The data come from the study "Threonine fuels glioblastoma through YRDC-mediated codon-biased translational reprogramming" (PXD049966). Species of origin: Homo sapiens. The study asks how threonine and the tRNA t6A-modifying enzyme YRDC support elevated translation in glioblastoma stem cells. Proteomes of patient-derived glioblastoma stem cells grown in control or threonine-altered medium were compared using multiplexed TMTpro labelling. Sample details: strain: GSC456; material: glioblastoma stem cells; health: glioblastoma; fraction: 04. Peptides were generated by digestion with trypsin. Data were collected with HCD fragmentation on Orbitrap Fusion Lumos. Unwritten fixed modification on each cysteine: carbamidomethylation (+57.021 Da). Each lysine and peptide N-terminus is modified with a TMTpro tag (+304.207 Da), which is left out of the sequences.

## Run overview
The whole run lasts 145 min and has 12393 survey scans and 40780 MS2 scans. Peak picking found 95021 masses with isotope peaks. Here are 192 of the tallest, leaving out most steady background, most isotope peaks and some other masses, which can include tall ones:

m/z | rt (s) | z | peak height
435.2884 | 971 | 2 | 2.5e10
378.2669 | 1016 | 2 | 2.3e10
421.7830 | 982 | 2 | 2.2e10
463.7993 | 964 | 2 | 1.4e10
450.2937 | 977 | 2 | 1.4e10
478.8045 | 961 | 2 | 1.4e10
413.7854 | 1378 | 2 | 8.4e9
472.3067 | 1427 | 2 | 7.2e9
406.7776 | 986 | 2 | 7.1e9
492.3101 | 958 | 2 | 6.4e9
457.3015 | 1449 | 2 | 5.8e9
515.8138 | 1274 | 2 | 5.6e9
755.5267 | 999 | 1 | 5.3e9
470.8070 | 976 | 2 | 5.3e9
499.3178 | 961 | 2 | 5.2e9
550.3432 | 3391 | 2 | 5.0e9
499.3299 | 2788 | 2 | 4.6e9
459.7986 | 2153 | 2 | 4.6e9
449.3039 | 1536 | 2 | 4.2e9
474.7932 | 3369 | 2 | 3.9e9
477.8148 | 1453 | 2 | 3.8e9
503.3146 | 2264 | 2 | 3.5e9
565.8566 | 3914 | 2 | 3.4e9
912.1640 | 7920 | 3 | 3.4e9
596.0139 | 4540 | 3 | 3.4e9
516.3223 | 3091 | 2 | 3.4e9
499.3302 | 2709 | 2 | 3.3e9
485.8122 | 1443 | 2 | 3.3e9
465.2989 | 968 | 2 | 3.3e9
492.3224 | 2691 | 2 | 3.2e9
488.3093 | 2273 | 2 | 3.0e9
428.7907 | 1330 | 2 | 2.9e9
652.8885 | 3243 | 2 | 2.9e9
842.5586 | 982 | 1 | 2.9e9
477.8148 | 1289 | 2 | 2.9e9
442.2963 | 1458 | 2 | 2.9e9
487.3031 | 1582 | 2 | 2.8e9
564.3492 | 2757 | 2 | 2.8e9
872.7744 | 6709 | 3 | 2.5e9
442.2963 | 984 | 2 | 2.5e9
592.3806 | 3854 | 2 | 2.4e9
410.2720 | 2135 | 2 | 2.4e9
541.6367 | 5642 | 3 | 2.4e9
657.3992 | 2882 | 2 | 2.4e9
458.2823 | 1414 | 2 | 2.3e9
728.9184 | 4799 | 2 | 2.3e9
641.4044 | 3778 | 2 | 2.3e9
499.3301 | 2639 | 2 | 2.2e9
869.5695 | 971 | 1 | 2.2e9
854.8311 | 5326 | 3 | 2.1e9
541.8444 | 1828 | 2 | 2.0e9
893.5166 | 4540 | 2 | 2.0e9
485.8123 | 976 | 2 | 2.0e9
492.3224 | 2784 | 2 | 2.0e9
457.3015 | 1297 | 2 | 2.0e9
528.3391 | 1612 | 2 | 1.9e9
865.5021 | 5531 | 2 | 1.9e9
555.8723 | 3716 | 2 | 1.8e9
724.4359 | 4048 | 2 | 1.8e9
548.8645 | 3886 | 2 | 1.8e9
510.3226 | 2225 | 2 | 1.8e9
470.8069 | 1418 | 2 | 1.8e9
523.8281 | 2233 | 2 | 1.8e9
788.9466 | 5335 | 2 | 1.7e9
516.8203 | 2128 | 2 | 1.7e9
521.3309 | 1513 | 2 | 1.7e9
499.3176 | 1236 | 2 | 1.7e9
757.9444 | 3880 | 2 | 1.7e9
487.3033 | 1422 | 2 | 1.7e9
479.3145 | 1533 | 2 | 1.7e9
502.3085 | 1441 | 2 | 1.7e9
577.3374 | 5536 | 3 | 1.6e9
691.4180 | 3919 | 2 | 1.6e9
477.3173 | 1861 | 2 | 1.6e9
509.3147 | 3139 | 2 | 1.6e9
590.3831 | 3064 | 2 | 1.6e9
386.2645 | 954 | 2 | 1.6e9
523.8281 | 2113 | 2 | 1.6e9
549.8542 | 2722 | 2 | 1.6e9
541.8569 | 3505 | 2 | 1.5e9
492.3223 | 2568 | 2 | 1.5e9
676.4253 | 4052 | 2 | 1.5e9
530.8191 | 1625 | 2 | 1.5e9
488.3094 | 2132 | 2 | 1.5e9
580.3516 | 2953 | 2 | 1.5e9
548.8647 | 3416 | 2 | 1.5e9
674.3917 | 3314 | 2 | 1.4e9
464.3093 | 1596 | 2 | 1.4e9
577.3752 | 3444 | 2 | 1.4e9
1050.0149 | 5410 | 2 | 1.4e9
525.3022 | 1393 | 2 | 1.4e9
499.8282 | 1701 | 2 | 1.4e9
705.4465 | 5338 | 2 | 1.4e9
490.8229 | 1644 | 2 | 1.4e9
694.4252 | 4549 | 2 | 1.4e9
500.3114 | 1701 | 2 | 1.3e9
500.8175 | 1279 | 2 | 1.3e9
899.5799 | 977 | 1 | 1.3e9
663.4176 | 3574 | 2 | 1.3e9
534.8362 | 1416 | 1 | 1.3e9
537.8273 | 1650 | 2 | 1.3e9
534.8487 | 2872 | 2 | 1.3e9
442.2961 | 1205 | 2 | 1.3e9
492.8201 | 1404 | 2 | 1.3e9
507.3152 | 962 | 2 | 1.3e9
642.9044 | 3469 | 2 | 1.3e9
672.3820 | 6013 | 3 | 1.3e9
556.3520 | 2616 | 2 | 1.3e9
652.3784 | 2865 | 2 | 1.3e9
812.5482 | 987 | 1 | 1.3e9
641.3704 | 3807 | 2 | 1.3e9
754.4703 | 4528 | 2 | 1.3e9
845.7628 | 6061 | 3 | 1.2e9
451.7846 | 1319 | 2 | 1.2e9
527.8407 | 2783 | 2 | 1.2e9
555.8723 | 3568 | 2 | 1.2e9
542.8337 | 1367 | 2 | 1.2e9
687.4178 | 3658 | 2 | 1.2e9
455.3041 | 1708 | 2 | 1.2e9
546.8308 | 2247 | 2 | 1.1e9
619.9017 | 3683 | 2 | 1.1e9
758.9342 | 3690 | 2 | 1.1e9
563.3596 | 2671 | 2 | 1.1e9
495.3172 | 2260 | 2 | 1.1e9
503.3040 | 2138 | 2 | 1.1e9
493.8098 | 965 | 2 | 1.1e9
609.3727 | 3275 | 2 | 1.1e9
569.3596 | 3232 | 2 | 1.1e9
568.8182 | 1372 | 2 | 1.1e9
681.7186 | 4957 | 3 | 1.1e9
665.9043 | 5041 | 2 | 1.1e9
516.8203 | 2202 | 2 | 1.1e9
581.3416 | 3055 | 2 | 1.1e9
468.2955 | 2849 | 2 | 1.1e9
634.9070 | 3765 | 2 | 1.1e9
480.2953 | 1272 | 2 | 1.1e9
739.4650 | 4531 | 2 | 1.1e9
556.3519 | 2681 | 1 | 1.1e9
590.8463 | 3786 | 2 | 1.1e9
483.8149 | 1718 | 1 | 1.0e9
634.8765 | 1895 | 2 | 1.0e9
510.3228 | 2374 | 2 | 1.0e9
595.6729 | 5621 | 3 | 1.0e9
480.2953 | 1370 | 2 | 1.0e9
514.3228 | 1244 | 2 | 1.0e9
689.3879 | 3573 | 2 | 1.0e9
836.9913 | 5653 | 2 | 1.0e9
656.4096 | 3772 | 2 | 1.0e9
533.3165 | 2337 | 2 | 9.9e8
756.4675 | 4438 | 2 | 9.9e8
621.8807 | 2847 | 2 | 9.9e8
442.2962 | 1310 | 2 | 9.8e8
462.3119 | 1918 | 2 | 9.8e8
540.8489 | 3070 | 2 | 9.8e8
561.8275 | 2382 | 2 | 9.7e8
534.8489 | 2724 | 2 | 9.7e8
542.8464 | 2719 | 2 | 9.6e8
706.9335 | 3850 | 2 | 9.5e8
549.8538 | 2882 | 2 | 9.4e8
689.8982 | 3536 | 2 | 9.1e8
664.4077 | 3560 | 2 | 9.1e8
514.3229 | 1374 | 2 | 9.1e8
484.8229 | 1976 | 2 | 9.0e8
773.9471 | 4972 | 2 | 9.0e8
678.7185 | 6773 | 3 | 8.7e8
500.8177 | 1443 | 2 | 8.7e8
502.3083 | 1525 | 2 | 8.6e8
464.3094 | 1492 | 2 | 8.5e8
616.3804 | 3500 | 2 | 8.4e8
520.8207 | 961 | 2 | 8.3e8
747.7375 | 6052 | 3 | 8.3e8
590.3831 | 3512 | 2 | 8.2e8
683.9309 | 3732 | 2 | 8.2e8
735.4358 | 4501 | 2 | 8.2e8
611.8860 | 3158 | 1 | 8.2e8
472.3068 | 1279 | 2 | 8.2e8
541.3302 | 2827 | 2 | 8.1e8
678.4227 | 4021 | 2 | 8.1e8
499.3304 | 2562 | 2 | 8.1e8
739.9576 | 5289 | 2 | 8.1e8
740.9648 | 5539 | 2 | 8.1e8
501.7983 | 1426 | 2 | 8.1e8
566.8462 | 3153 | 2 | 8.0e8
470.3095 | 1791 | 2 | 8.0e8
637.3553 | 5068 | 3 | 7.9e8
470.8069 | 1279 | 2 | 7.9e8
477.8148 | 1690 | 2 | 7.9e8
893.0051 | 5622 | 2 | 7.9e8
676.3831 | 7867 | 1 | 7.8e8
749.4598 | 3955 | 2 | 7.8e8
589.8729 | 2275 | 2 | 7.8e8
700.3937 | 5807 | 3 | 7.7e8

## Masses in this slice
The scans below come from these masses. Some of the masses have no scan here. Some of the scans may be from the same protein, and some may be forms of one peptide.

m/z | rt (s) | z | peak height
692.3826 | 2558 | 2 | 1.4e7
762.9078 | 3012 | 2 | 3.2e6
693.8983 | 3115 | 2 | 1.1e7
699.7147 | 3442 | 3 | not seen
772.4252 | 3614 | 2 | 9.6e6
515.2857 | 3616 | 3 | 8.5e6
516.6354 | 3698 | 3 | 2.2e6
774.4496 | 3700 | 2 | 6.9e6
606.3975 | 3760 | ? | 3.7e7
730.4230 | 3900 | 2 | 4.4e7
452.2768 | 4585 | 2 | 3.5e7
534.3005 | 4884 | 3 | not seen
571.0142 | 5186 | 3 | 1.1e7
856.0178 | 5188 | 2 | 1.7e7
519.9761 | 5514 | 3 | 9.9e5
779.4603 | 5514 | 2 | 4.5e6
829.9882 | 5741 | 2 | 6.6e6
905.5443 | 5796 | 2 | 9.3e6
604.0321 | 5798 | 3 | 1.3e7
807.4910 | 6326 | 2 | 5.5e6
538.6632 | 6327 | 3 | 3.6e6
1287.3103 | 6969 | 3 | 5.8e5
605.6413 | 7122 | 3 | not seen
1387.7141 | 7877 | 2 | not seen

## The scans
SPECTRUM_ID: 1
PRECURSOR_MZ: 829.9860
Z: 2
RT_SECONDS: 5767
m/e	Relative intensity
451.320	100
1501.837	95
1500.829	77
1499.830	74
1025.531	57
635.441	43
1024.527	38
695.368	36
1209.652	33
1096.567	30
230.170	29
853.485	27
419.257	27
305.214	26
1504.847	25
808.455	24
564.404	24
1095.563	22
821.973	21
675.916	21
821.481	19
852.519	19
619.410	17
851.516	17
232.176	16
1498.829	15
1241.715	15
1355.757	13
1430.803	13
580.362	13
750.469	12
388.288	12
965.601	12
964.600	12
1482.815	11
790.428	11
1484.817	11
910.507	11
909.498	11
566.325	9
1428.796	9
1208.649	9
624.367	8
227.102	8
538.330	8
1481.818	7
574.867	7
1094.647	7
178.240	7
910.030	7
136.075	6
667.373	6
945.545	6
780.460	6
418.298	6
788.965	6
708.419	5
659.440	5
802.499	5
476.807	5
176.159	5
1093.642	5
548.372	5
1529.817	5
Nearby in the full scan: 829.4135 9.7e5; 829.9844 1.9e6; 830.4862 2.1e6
Interpretation: NFELTDALK (confidence 99%)
Source protein: Carnitine O-palmitoyltransferase 2, mitochondrial (CPT2, P23786)
Explained peaks: 305.214 = whole tag, 419.257 = b1, 451.320 = y1, 538.330 = a2, 564.404 = y2, 566.325 = b2, 635.441 = y3, 667.373 = a3, 695.368 = b3, 750.469 = y4, 780.460 = a4, 808.455 = b4, 851.516 = y5, 909.498 = b5, 910.507 = b5 M+1, 964.600 = y6, 965.601 = y6 M+1, 1024.527 = b6, 1093.642 = y7, 1095.563 = b7, 1096.567 = b7 M+1, 1208.649 = b8

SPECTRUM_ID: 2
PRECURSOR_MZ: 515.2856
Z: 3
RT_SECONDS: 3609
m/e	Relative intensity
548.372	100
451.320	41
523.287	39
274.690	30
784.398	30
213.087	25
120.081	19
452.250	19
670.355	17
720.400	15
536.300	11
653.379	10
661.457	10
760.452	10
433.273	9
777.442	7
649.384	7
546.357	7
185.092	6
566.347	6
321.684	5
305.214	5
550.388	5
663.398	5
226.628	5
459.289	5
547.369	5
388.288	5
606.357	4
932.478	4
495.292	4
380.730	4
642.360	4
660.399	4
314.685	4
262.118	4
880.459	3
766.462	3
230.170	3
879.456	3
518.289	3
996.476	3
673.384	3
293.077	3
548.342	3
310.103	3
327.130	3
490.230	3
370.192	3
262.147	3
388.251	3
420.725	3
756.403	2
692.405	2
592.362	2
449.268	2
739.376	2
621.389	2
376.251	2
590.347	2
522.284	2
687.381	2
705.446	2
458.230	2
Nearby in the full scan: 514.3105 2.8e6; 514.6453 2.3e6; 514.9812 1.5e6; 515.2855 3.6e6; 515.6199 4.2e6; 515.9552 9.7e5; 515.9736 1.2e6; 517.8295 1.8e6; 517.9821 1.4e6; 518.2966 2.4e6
Interpretation: M(ox)AFNPDPK (confidence 99%)
Source protein: Carnitine O-palmitoyltransferase 2, mitochondrial (CPT2, P23786)
Explained peaks: 120.081 = immonium F, 185.092 = internal PD-CO, 213.087 = internal PD, 262.118 = internal FN, 274.690 = y2++, 305.214 = whole tag, 327.130 = internal NPD, 380.730 = y4++, 451.320 = y1, 452.250 = b1, 459.289 = b2-CH4SO, 495.292 = a2, 523.287 = b2, 548.372 = y2, 606.357 = b3-CH4SO, 642.360 = a3, 663.398 = y3, 670.355 = b3, 720.400 = b4-CH4SO, 756.403 = a4, 760.452 = y4, 784.398 = b4, 932.478 = b6-CH4SO, 996.476 = b6

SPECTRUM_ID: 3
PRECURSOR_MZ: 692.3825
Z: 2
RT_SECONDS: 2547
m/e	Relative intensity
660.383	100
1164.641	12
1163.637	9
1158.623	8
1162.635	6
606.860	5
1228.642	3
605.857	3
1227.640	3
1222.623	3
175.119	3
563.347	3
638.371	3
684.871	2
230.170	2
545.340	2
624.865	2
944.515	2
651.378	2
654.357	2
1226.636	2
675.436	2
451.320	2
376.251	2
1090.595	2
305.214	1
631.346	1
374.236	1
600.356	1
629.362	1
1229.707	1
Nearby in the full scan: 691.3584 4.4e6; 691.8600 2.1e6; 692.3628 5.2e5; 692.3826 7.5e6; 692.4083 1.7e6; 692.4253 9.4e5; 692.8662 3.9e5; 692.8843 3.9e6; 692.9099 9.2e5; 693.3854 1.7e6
Interpretation: ATNM(ox)TVSAIR (confidence 90%)
Source protein: Carnitine O-palmitoyltransferase 2, mitochondrial (CPT2, P23786)
Explained peaks: 175.119 = y1, 305.214 = whole tag, 376.251 = b1, 545.340 = y5, 563.347 = a3, 629.362 = y6-NH3, 660.383 = precursor-CH4SO++, 944.515 = y9-CH4SO

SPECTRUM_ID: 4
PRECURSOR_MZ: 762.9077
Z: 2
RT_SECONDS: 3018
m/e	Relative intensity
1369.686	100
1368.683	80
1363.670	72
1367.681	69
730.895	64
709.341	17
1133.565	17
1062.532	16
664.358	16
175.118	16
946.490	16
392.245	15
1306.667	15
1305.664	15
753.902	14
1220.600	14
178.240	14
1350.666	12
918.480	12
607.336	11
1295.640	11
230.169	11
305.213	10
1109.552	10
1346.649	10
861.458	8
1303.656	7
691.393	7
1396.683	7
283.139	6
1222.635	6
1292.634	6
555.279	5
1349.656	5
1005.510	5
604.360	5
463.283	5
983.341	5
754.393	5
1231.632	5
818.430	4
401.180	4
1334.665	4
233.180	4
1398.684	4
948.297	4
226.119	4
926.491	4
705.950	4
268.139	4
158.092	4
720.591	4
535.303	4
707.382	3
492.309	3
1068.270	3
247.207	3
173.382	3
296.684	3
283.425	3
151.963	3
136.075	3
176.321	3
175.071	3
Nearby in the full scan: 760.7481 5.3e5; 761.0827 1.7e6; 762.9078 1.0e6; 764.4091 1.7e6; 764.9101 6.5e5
Interpretation: SAGSGPGQYLQR (confidence 99%)
Source protein: Carnitine O-palmitoyltransferase 2, mitochondrial (CPT2, P23786)
Explained peaks: 136.075 = immonium Y, 158.092 = y1-NH3, 175.118 = y1, 283.139 = internal PGQ, 305.213 = whole tag, 392.245 = b1, 463.283 = b2, 492.309 = a3, 607.336 = b4, 664.358 = b5, 707.382 = y5, 753.902 = precursor-H2O++, 754.393 = precursor-NH3++, 818.430 = b7, 861.458 = y7, 918.480 = y8, 946.490 = b8, 1005.510 = y9, 1062.532 = y10, 1109.552 = b9, 1133.565 = y11, 1222.635 = b10

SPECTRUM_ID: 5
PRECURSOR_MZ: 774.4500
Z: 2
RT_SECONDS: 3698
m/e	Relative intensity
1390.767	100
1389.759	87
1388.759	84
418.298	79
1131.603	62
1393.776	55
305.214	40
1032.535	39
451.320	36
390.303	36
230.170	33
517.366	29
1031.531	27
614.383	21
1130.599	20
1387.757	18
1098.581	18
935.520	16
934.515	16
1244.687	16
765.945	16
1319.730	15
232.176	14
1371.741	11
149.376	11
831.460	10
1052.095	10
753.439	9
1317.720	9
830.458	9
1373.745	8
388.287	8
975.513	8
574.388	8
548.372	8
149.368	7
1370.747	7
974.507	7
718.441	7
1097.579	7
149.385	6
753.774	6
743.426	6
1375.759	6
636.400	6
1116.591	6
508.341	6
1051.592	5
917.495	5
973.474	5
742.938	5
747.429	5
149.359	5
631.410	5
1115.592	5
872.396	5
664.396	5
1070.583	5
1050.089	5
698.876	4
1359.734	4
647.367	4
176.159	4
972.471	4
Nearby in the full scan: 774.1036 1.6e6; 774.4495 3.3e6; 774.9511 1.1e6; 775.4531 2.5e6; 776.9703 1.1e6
Interpretation: IVGGSSEYK (confidence 99%)
Source protein: Structural maintenance of chromosomes protein 1A (SMC1A, Q14683)
Explained peaks: 305.214 = whole tag, 390.303 = a1, 418.298 = b1, 451.320 = y1, 517.366 = b2, 574.388 = b3, 614.383 = y2, 631.410 = b4, 718.441 = b5, 743.426 = y3, 830.458 = y4, 917.495 = y5, 934.515 = b7, 935.520 = b7 M+1, 974.507 = y6, 975.513 = y6 M+1, 1031.531 = y7, 1097.579 = b8, 1130.599 = y8

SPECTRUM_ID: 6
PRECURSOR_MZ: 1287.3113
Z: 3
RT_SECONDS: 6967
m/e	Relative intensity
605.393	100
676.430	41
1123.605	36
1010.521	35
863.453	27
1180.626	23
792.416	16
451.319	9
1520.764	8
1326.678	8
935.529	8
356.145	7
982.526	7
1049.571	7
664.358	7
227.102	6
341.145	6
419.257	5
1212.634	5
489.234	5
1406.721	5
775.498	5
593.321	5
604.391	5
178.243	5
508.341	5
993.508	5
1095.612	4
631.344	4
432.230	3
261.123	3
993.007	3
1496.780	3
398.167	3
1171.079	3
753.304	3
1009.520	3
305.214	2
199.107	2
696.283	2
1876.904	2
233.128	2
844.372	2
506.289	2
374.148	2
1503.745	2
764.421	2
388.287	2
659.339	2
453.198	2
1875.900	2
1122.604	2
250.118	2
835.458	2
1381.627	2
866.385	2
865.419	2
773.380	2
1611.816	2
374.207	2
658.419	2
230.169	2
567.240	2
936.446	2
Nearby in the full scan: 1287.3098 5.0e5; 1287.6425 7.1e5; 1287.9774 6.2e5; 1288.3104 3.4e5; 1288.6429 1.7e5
Interpretation: NSSAQAFLGPENPEEPYLDGINYNCVAPGK (confidence 99%)
Source protein: Structural maintenance of chromosomes protein 1A (SMC1A, Q14683)
Explained peaks: 199.107 = internal PE-CO, 227.102 = internal PE, 233.128 = internal PY-CO, 261.123 = internal PY, 305.214 = whole tag, 341.145 = internal PEN, 356.145 = internal PEE, 374.148 = internal NCV, 374.207 = internal PYL, 398.167 = internal GPEN, 419.257 = b1, 451.319 = y1, 453.198 = internal PEEP, 489.234 = internal PYLD, 506.289 = b2, 508.341 = y2, 567.240 = internal PENPE, 593.321 = b3, 605.393 = y3, 658.419 = y4-H2O, 659.339 = internal PYLDGI, 664.358 = b4, 676.430 = y4, 696.283 = internal PENPEE, 764.421 = a5, 775.498 = y5, 792.416 = b5, 835.458 = a6, 863.453 = b6, 935.529 = y6, 982.526 = a7, 993.007 = y15++, 993.508 = y15++ M+1, 1010.521 = b7, 1049.571 = y7, 1095.612 = a8, 1123.605 = b8, 1180.626 = b9, 1212.634 = y8, 1326.678 = y9, 1406.721 = b11, 1496.780 = y11, 1503.745 = b12-NH3, 1520.764 = b12, 1611.816 = y12, 1875.900 = b15, 1876.904 = b15 M+1

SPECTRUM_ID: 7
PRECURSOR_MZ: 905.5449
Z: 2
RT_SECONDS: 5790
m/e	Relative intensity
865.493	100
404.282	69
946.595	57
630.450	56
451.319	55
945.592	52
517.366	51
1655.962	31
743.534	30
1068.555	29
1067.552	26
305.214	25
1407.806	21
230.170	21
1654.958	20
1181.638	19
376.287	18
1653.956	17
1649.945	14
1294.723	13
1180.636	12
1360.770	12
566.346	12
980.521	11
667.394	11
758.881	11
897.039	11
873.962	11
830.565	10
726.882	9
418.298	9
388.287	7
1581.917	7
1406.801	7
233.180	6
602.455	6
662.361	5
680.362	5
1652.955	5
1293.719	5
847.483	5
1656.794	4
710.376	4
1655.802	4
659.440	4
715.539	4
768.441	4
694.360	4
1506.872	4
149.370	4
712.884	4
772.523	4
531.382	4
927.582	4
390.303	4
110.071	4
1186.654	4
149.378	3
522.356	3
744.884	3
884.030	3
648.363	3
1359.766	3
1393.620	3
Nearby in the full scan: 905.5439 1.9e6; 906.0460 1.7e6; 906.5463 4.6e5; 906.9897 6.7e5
Interpretation: VLLISDPTTDK (confidence 99%)
Source protein: Insulin-degrading enzyme (IDE, P14735)
Explained peaks: 305.214 = whole tag, 376.287 = a1, 404.282 = b1, 451.319 = y1, 517.366 = b2, 566.346 = y2, 602.455 = a3, 630.450 = b3, 667.394 = y3, 715.539 = a4, 743.534 = b4, 768.441 = y4, 830.565 = b5, 847.483 = y5-H2O, 865.493 = y5, 927.582 = b6-H2O, 945.592 = b6, 946.595 = b6 M+1, 980.521 = y6, 1067.552 = y7, 1068.555 = y7 M+1, 1180.636 = y8, 1293.719 = y9, 1359.766 = b10, 1406.801 = y10

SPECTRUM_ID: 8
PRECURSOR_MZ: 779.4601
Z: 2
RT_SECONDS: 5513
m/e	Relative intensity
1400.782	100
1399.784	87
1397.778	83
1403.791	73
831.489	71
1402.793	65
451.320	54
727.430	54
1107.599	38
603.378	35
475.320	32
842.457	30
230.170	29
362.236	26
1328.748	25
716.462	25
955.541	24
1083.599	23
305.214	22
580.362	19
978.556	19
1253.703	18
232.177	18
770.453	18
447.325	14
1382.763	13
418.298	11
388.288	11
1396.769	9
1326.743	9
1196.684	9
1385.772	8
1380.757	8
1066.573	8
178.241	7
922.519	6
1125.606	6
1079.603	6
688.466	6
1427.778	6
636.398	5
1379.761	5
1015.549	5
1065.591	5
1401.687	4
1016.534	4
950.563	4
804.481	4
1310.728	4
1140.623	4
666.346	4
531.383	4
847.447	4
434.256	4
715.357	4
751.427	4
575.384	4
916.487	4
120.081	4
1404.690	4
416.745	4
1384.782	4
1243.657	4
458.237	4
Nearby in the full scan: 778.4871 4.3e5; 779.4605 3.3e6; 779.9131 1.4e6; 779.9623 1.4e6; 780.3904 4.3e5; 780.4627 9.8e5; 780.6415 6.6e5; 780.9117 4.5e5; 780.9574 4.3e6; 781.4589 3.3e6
Interpretation: GIQLDFEK (confidence 99%)
Source protein: Structural maintenance of chromosomes protein 1A (SMC1A, Q14683)
Explained peaks: 120.081 = immonium F, 305.214 = whole tag, 362.236 = b1, 447.325 = a2, 451.320 = y1, 475.320 = b2, 575.384 = a3, 580.362 = y2, 603.378 = b3, 688.466 = a4, 716.462 = b4, 727.430 = y3, 770.453 = precursor-H2O++, 831.489 = b5, 842.457 = y4, 950.563 = a6, 955.541 = y5, 978.556 = b6, 1065.591 = y6-H2O, 1066.573 = y6-NH3, 1079.603 = a7, 1083.599 = y6, 1107.599 = b7, 1196.684 = y7

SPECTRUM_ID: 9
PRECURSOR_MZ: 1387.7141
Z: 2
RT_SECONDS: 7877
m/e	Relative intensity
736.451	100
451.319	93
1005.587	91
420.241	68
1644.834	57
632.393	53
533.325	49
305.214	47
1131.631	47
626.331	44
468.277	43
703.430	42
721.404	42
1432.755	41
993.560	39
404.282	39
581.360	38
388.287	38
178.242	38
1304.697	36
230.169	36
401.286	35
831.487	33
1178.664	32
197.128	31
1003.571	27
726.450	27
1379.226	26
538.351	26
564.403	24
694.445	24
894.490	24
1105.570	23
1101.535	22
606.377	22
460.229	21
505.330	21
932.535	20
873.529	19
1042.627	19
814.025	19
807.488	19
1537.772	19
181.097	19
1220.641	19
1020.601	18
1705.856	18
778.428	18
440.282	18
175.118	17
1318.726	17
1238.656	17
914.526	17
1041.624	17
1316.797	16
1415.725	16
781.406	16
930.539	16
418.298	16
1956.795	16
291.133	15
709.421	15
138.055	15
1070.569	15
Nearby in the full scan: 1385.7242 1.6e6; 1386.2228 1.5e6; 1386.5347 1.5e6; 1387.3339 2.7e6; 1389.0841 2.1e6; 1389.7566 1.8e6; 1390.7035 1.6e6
Interpretation: YILSDSSPAPEFPLAYLTSENR (confidence 90%)
Source protein: Carnitine O-palmitoyltransferase 2, mitochondrial (CPT2, P23786)
Explained peaks: 175.118 = y1, 305.214 = whole tag, 440.282 = a1, 468.277 = b1, 581.360 = b2, 694.445 = b3, 1070.569 = b7, 1220.641 = b9-H2O, 1238.656 = b9

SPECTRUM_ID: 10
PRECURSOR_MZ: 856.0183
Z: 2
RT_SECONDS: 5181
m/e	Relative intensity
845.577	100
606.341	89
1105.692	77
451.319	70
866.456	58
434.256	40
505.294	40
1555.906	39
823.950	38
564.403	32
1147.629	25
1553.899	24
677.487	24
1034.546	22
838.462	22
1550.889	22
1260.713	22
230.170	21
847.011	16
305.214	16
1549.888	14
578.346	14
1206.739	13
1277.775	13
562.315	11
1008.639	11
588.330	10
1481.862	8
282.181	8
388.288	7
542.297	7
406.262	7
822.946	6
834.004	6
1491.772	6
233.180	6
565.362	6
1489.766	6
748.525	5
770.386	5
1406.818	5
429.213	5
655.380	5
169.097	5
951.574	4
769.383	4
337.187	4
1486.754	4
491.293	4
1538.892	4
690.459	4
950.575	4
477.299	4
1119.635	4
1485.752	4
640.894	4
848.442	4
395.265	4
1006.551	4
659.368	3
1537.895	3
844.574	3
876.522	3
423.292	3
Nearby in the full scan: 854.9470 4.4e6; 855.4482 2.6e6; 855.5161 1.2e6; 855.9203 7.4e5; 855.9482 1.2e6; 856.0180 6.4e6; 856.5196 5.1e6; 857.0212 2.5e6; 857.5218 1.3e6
Interpretation: EATPYPALIK (confidence 99%)
Source protein: Insulin-degrading enzyme (IDE, P14735)
Explained peaks: 169.097 = internal PA, 282.181 = internal PAL, 305.214 = whole tag, 395.265 = internal PALI, 406.262 = a1, 423.292 = y5++, 429.213 = internal PYPA, 434.256 = b1, 451.319 = y1, 477.299 = a2, 505.294 = b2, 542.297 = internal PYPAL, 564.403 = y2, 578.346 = a3, 588.330 = b3-H2O, 606.341 = b3, 655.380 = internal PYPALI, 677.487 = y3, 748.525 = y4, 838.462 = a5, 845.577 = y5, 847.011 = precursor-H2O++, 848.442 = b5-H2O, 866.456 = b5, 1006.551 = a7, 1008.639 = y6, 1034.546 = b7, 1105.692 = y7, 1119.635 = a8, 1147.629 = b8, 1206.739 = y8, 1260.713 = b9, 1277.775 = y9

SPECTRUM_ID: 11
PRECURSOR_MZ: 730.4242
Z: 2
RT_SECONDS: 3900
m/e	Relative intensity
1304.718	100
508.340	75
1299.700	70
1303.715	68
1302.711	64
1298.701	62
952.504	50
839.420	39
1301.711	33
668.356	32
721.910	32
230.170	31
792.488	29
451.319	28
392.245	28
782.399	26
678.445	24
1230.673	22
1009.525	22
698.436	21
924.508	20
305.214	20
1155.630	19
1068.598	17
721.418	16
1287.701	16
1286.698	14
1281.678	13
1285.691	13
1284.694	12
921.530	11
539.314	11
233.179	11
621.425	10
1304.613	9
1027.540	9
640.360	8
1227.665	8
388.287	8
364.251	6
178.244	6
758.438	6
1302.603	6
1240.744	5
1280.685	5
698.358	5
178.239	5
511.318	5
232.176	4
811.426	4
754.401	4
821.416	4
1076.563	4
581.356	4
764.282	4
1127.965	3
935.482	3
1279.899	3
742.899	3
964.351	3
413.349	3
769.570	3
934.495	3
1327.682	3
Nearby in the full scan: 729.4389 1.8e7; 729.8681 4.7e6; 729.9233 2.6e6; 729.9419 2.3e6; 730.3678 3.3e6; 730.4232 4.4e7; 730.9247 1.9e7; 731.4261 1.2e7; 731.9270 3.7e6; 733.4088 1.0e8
Interpretation: SFENGIGK (confidence 99%)
Source protein: Carnitine O-palmitoyltransferase 2, mitochondrial (CPT2, P23786)
Explained peaks: 305.214 = whole tag, 364.251 = a1, 392.245 = b1, 451.319 = y1, 508.340 = y2, 511.318 = a2, 539.314 = b2, 621.425 = y3, 640.360 = a3, 668.356 = b3, 678.445 = y4, 721.418 = precursor-H2O++, 721.910 = precursor-NH3++, 754.401 = a4, 782.399 = b4, 792.488 = y5, 811.426 = a5, 821.416 = b5-H2O, 839.420 = b5, 921.530 = y6, 924.508 = a6, 934.495 = b6-H2O, 935.482 = b6-NH3, 952.504 = b6, 1009.525 = b7, 1068.598 = y7

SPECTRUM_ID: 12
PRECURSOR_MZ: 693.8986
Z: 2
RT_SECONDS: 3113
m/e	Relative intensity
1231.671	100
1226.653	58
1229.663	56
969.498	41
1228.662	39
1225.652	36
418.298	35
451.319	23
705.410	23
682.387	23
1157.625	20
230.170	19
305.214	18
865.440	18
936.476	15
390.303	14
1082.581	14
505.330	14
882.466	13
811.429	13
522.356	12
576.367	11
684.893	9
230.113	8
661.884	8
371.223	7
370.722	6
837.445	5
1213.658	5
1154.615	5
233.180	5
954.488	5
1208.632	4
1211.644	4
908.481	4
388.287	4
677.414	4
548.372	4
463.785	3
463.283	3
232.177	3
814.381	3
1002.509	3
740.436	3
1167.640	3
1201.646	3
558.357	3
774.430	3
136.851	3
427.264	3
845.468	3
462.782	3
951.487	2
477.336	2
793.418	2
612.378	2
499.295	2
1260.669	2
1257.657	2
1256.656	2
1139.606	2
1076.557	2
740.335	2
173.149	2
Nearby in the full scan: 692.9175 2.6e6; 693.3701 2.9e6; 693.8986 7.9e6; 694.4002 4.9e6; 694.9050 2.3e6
Interpretation: LSAECAK (confidence 99%)
Source protein: Insulin-degrading enzyme (IDE, P14735)
Explained peaks: 305.214 = whole tag, 390.303 = a1, 418.298 = b1, 451.319 = y1, 477.336 = a2, 505.330 = b2, 522.356 = y2, 548.372 = a3, 558.357 = b3-H2O, 576.367 = b3, 677.414 = a4, 682.387 = y3, 684.893 = precursor-H2O++, 705.410 = b4, 793.418 = y4-H2O, 811.429 = y4, 837.445 = a5, 865.440 = b5, 882.466 = y5, 908.481 = a6, 936.476 = b6, 951.487 = y6-H2O, 969.498 = y6

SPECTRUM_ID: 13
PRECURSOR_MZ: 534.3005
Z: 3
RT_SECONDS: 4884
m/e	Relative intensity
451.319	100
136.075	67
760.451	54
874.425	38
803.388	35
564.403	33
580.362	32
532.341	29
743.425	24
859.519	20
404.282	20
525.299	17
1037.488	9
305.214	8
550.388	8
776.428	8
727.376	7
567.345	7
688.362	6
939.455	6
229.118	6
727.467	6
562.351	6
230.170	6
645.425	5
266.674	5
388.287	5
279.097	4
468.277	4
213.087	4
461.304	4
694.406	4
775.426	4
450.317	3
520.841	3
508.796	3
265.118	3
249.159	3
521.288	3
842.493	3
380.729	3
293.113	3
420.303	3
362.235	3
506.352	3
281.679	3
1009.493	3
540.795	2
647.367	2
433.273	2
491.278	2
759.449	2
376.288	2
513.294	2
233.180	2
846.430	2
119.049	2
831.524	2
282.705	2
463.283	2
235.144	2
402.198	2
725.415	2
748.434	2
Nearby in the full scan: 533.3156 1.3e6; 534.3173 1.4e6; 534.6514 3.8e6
Interpretation: GYYDAYLK (confidence 99%)
Source protein: 5-formyltetrahydrofolate cyclo-ligase (MTHFS, P49914)
Explained peaks: 136.075 = immonium Y, 279.097 = internal YD, 282.705 = y2++, 305.214 = whole tag, 362.235 = b1, 451.319 = y1, 525.299 = b2, 564.403 = y2, 688.362 = b3, 727.467 = y3, 803.388 = b4, 846.430 = a5, 874.425 = b5, 1009.493 = a6, 1037.488 = b6

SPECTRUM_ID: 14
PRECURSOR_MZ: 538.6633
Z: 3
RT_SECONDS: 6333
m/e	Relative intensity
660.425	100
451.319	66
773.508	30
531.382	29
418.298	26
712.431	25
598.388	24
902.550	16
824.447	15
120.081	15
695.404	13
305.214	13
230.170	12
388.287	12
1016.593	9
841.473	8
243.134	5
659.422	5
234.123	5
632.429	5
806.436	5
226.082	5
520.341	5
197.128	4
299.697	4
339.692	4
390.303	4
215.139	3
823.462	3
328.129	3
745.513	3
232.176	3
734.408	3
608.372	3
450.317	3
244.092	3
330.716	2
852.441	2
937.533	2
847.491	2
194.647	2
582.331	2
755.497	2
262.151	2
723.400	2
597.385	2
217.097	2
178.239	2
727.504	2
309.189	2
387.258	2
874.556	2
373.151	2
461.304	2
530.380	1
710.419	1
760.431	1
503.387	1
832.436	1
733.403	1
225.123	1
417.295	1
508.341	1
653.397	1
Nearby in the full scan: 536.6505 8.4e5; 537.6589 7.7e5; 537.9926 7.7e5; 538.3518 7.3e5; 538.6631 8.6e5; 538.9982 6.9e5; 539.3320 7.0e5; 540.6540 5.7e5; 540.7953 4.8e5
Interpretation: LIEIENFK (confidence 99%)
Source protein: Structural maintenance of chromosomes protein 1A (SMC1A, Q14683)
Explained peaks: 120.081 = immonium F, 215.139 = internal IE-CO, 225.123 = internal IE-H2O, 226.082 = internal EN-H2O, 243.134 = internal IE, 244.092 = internal EN, 299.697 = y2++, 305.214 = whole tag, 390.303 = a1, 418.298 = b1, 451.319 = y1, 503.387 = a2, 531.382 = b2, 598.388 = y2, 632.429 = a3, 660.425 = b3, 695.404 = y3-NH3, 712.431 = y3, 745.513 = a4, 755.497 = b4-H2O, 773.508 = b4, 823.462 = y4-H2O, 824.447 = y4-NH3, 841.473 = y4, 874.556 = a5, 902.550 = b5, 937.533 = y5-NH3, 1016.593 = b6

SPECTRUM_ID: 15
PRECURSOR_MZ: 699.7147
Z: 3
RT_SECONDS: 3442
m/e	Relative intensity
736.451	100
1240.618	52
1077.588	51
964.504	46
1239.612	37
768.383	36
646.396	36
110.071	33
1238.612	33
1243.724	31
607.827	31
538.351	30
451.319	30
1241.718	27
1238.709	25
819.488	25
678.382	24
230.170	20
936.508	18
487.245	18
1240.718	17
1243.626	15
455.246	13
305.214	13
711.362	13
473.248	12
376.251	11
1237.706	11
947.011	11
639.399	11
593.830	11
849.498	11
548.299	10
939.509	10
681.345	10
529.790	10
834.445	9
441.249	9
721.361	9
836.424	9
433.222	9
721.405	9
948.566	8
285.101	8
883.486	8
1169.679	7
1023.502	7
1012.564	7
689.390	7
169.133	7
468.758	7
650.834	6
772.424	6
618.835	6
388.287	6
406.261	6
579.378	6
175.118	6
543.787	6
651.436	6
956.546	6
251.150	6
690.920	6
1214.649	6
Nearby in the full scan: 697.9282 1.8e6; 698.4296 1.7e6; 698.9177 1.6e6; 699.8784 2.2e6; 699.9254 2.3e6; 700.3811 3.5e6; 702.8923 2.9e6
Interpretation: NEYGPVLHM(ox)PTSK (confidence 99%)
Source protein: Pleiotropic regulator 1 (PLRG1, O43660)
Explained peaks: 110.071 = immonium H, 305.214 = whole tag, 451.319 = y1, 538.351 = y2, 548.299 = b2, 607.827 = b8++, 639.399 = y3, 678.382 = precursor-CH4SO+++, 681.345 = b9++, 711.362 = b3, 721.361 = b10-NH3++, 736.451 = y4, 768.383 = b4, 819.488 = y5-CH4SO, 883.486 = y5, 936.508 = a6, 956.546 = y6-CH4SO, 964.504 = b6, 1077.588 = b7, 1214.649 = b8

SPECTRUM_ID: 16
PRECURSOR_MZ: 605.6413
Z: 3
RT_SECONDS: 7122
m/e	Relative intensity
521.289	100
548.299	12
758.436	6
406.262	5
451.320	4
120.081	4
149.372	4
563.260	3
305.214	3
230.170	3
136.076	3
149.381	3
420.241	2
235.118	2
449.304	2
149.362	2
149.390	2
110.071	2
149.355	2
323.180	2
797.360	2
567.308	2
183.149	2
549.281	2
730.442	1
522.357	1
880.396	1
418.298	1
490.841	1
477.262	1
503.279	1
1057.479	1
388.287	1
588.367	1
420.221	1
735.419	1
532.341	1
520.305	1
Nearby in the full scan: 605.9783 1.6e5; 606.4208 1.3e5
Interpretation: unknown

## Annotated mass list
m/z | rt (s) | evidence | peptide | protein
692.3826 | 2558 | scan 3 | ATNM(ox)TVSAIR | CPT2
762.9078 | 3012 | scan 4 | SAGSGPGQYLQR | CPT2
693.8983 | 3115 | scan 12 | LSAECAK | IDE
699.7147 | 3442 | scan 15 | NEYGPVLHM(ox)PTSK | PLRG1
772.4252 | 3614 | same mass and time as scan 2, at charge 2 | M(ox)AFNPDPK | CPT2
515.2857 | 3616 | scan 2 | M(ox)AFNPDPK | CPT2
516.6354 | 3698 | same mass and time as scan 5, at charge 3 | IVGGSSEYK | SMC1A
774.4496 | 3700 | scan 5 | IVGGSSEYK | SMC1A
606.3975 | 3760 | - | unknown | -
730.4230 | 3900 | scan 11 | SFENGIGK | CPT2
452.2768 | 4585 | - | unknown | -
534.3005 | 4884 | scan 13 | GYYDAYLK | MTHFS
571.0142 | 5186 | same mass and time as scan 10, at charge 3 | EATPYPALIK | IDE
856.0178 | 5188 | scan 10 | EATPYPALIK | IDE
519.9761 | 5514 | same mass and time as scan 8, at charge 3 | GIQLDFEK | SMC1A
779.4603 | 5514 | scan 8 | GIQLDFEK | SMC1A
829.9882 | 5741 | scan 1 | NFELTDALK | CPT2
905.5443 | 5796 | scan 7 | VLLISDPTTDK | IDE
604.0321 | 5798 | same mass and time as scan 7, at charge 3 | VLLISDPTTDK | IDE
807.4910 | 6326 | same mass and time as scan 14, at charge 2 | LIEIENFK | SMC1A
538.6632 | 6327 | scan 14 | LIEIENFK | SMC1A
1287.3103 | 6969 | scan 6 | NSSAQAFLGPENPEEPYLDGINYNCVAPGK | SMC1A
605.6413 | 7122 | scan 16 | unknown | -
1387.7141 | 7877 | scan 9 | YILSDSSPAPEFPLAYLTSENR | CPT2

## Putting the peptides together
- Scans 1, 2, 3, 4, 9 and 11: 6 peptides of Carnitine O-palmitoyltransferase 2, mitochondrial (CPT2, P23786). These scans cover residues 26-37, 86-93, 135-142, 152-161, 275-296 and 416-424 of its 658 residues.
- Scans 5, 6, 8 and 14: 4 peptides of Structural maintenance of chromosomes protein 1A (SMC1A, Q14683). These scans cover residues 6-13, 98-106, 818-825 and 1091-1120 of its 1233 residues.
- Scans 7, 10 and 12: 3 peptides of Insulin-degrading enzyme (IDE, P14735). These scans cover residues 75-85, 543-552 and 900-906 of its 1019 residues.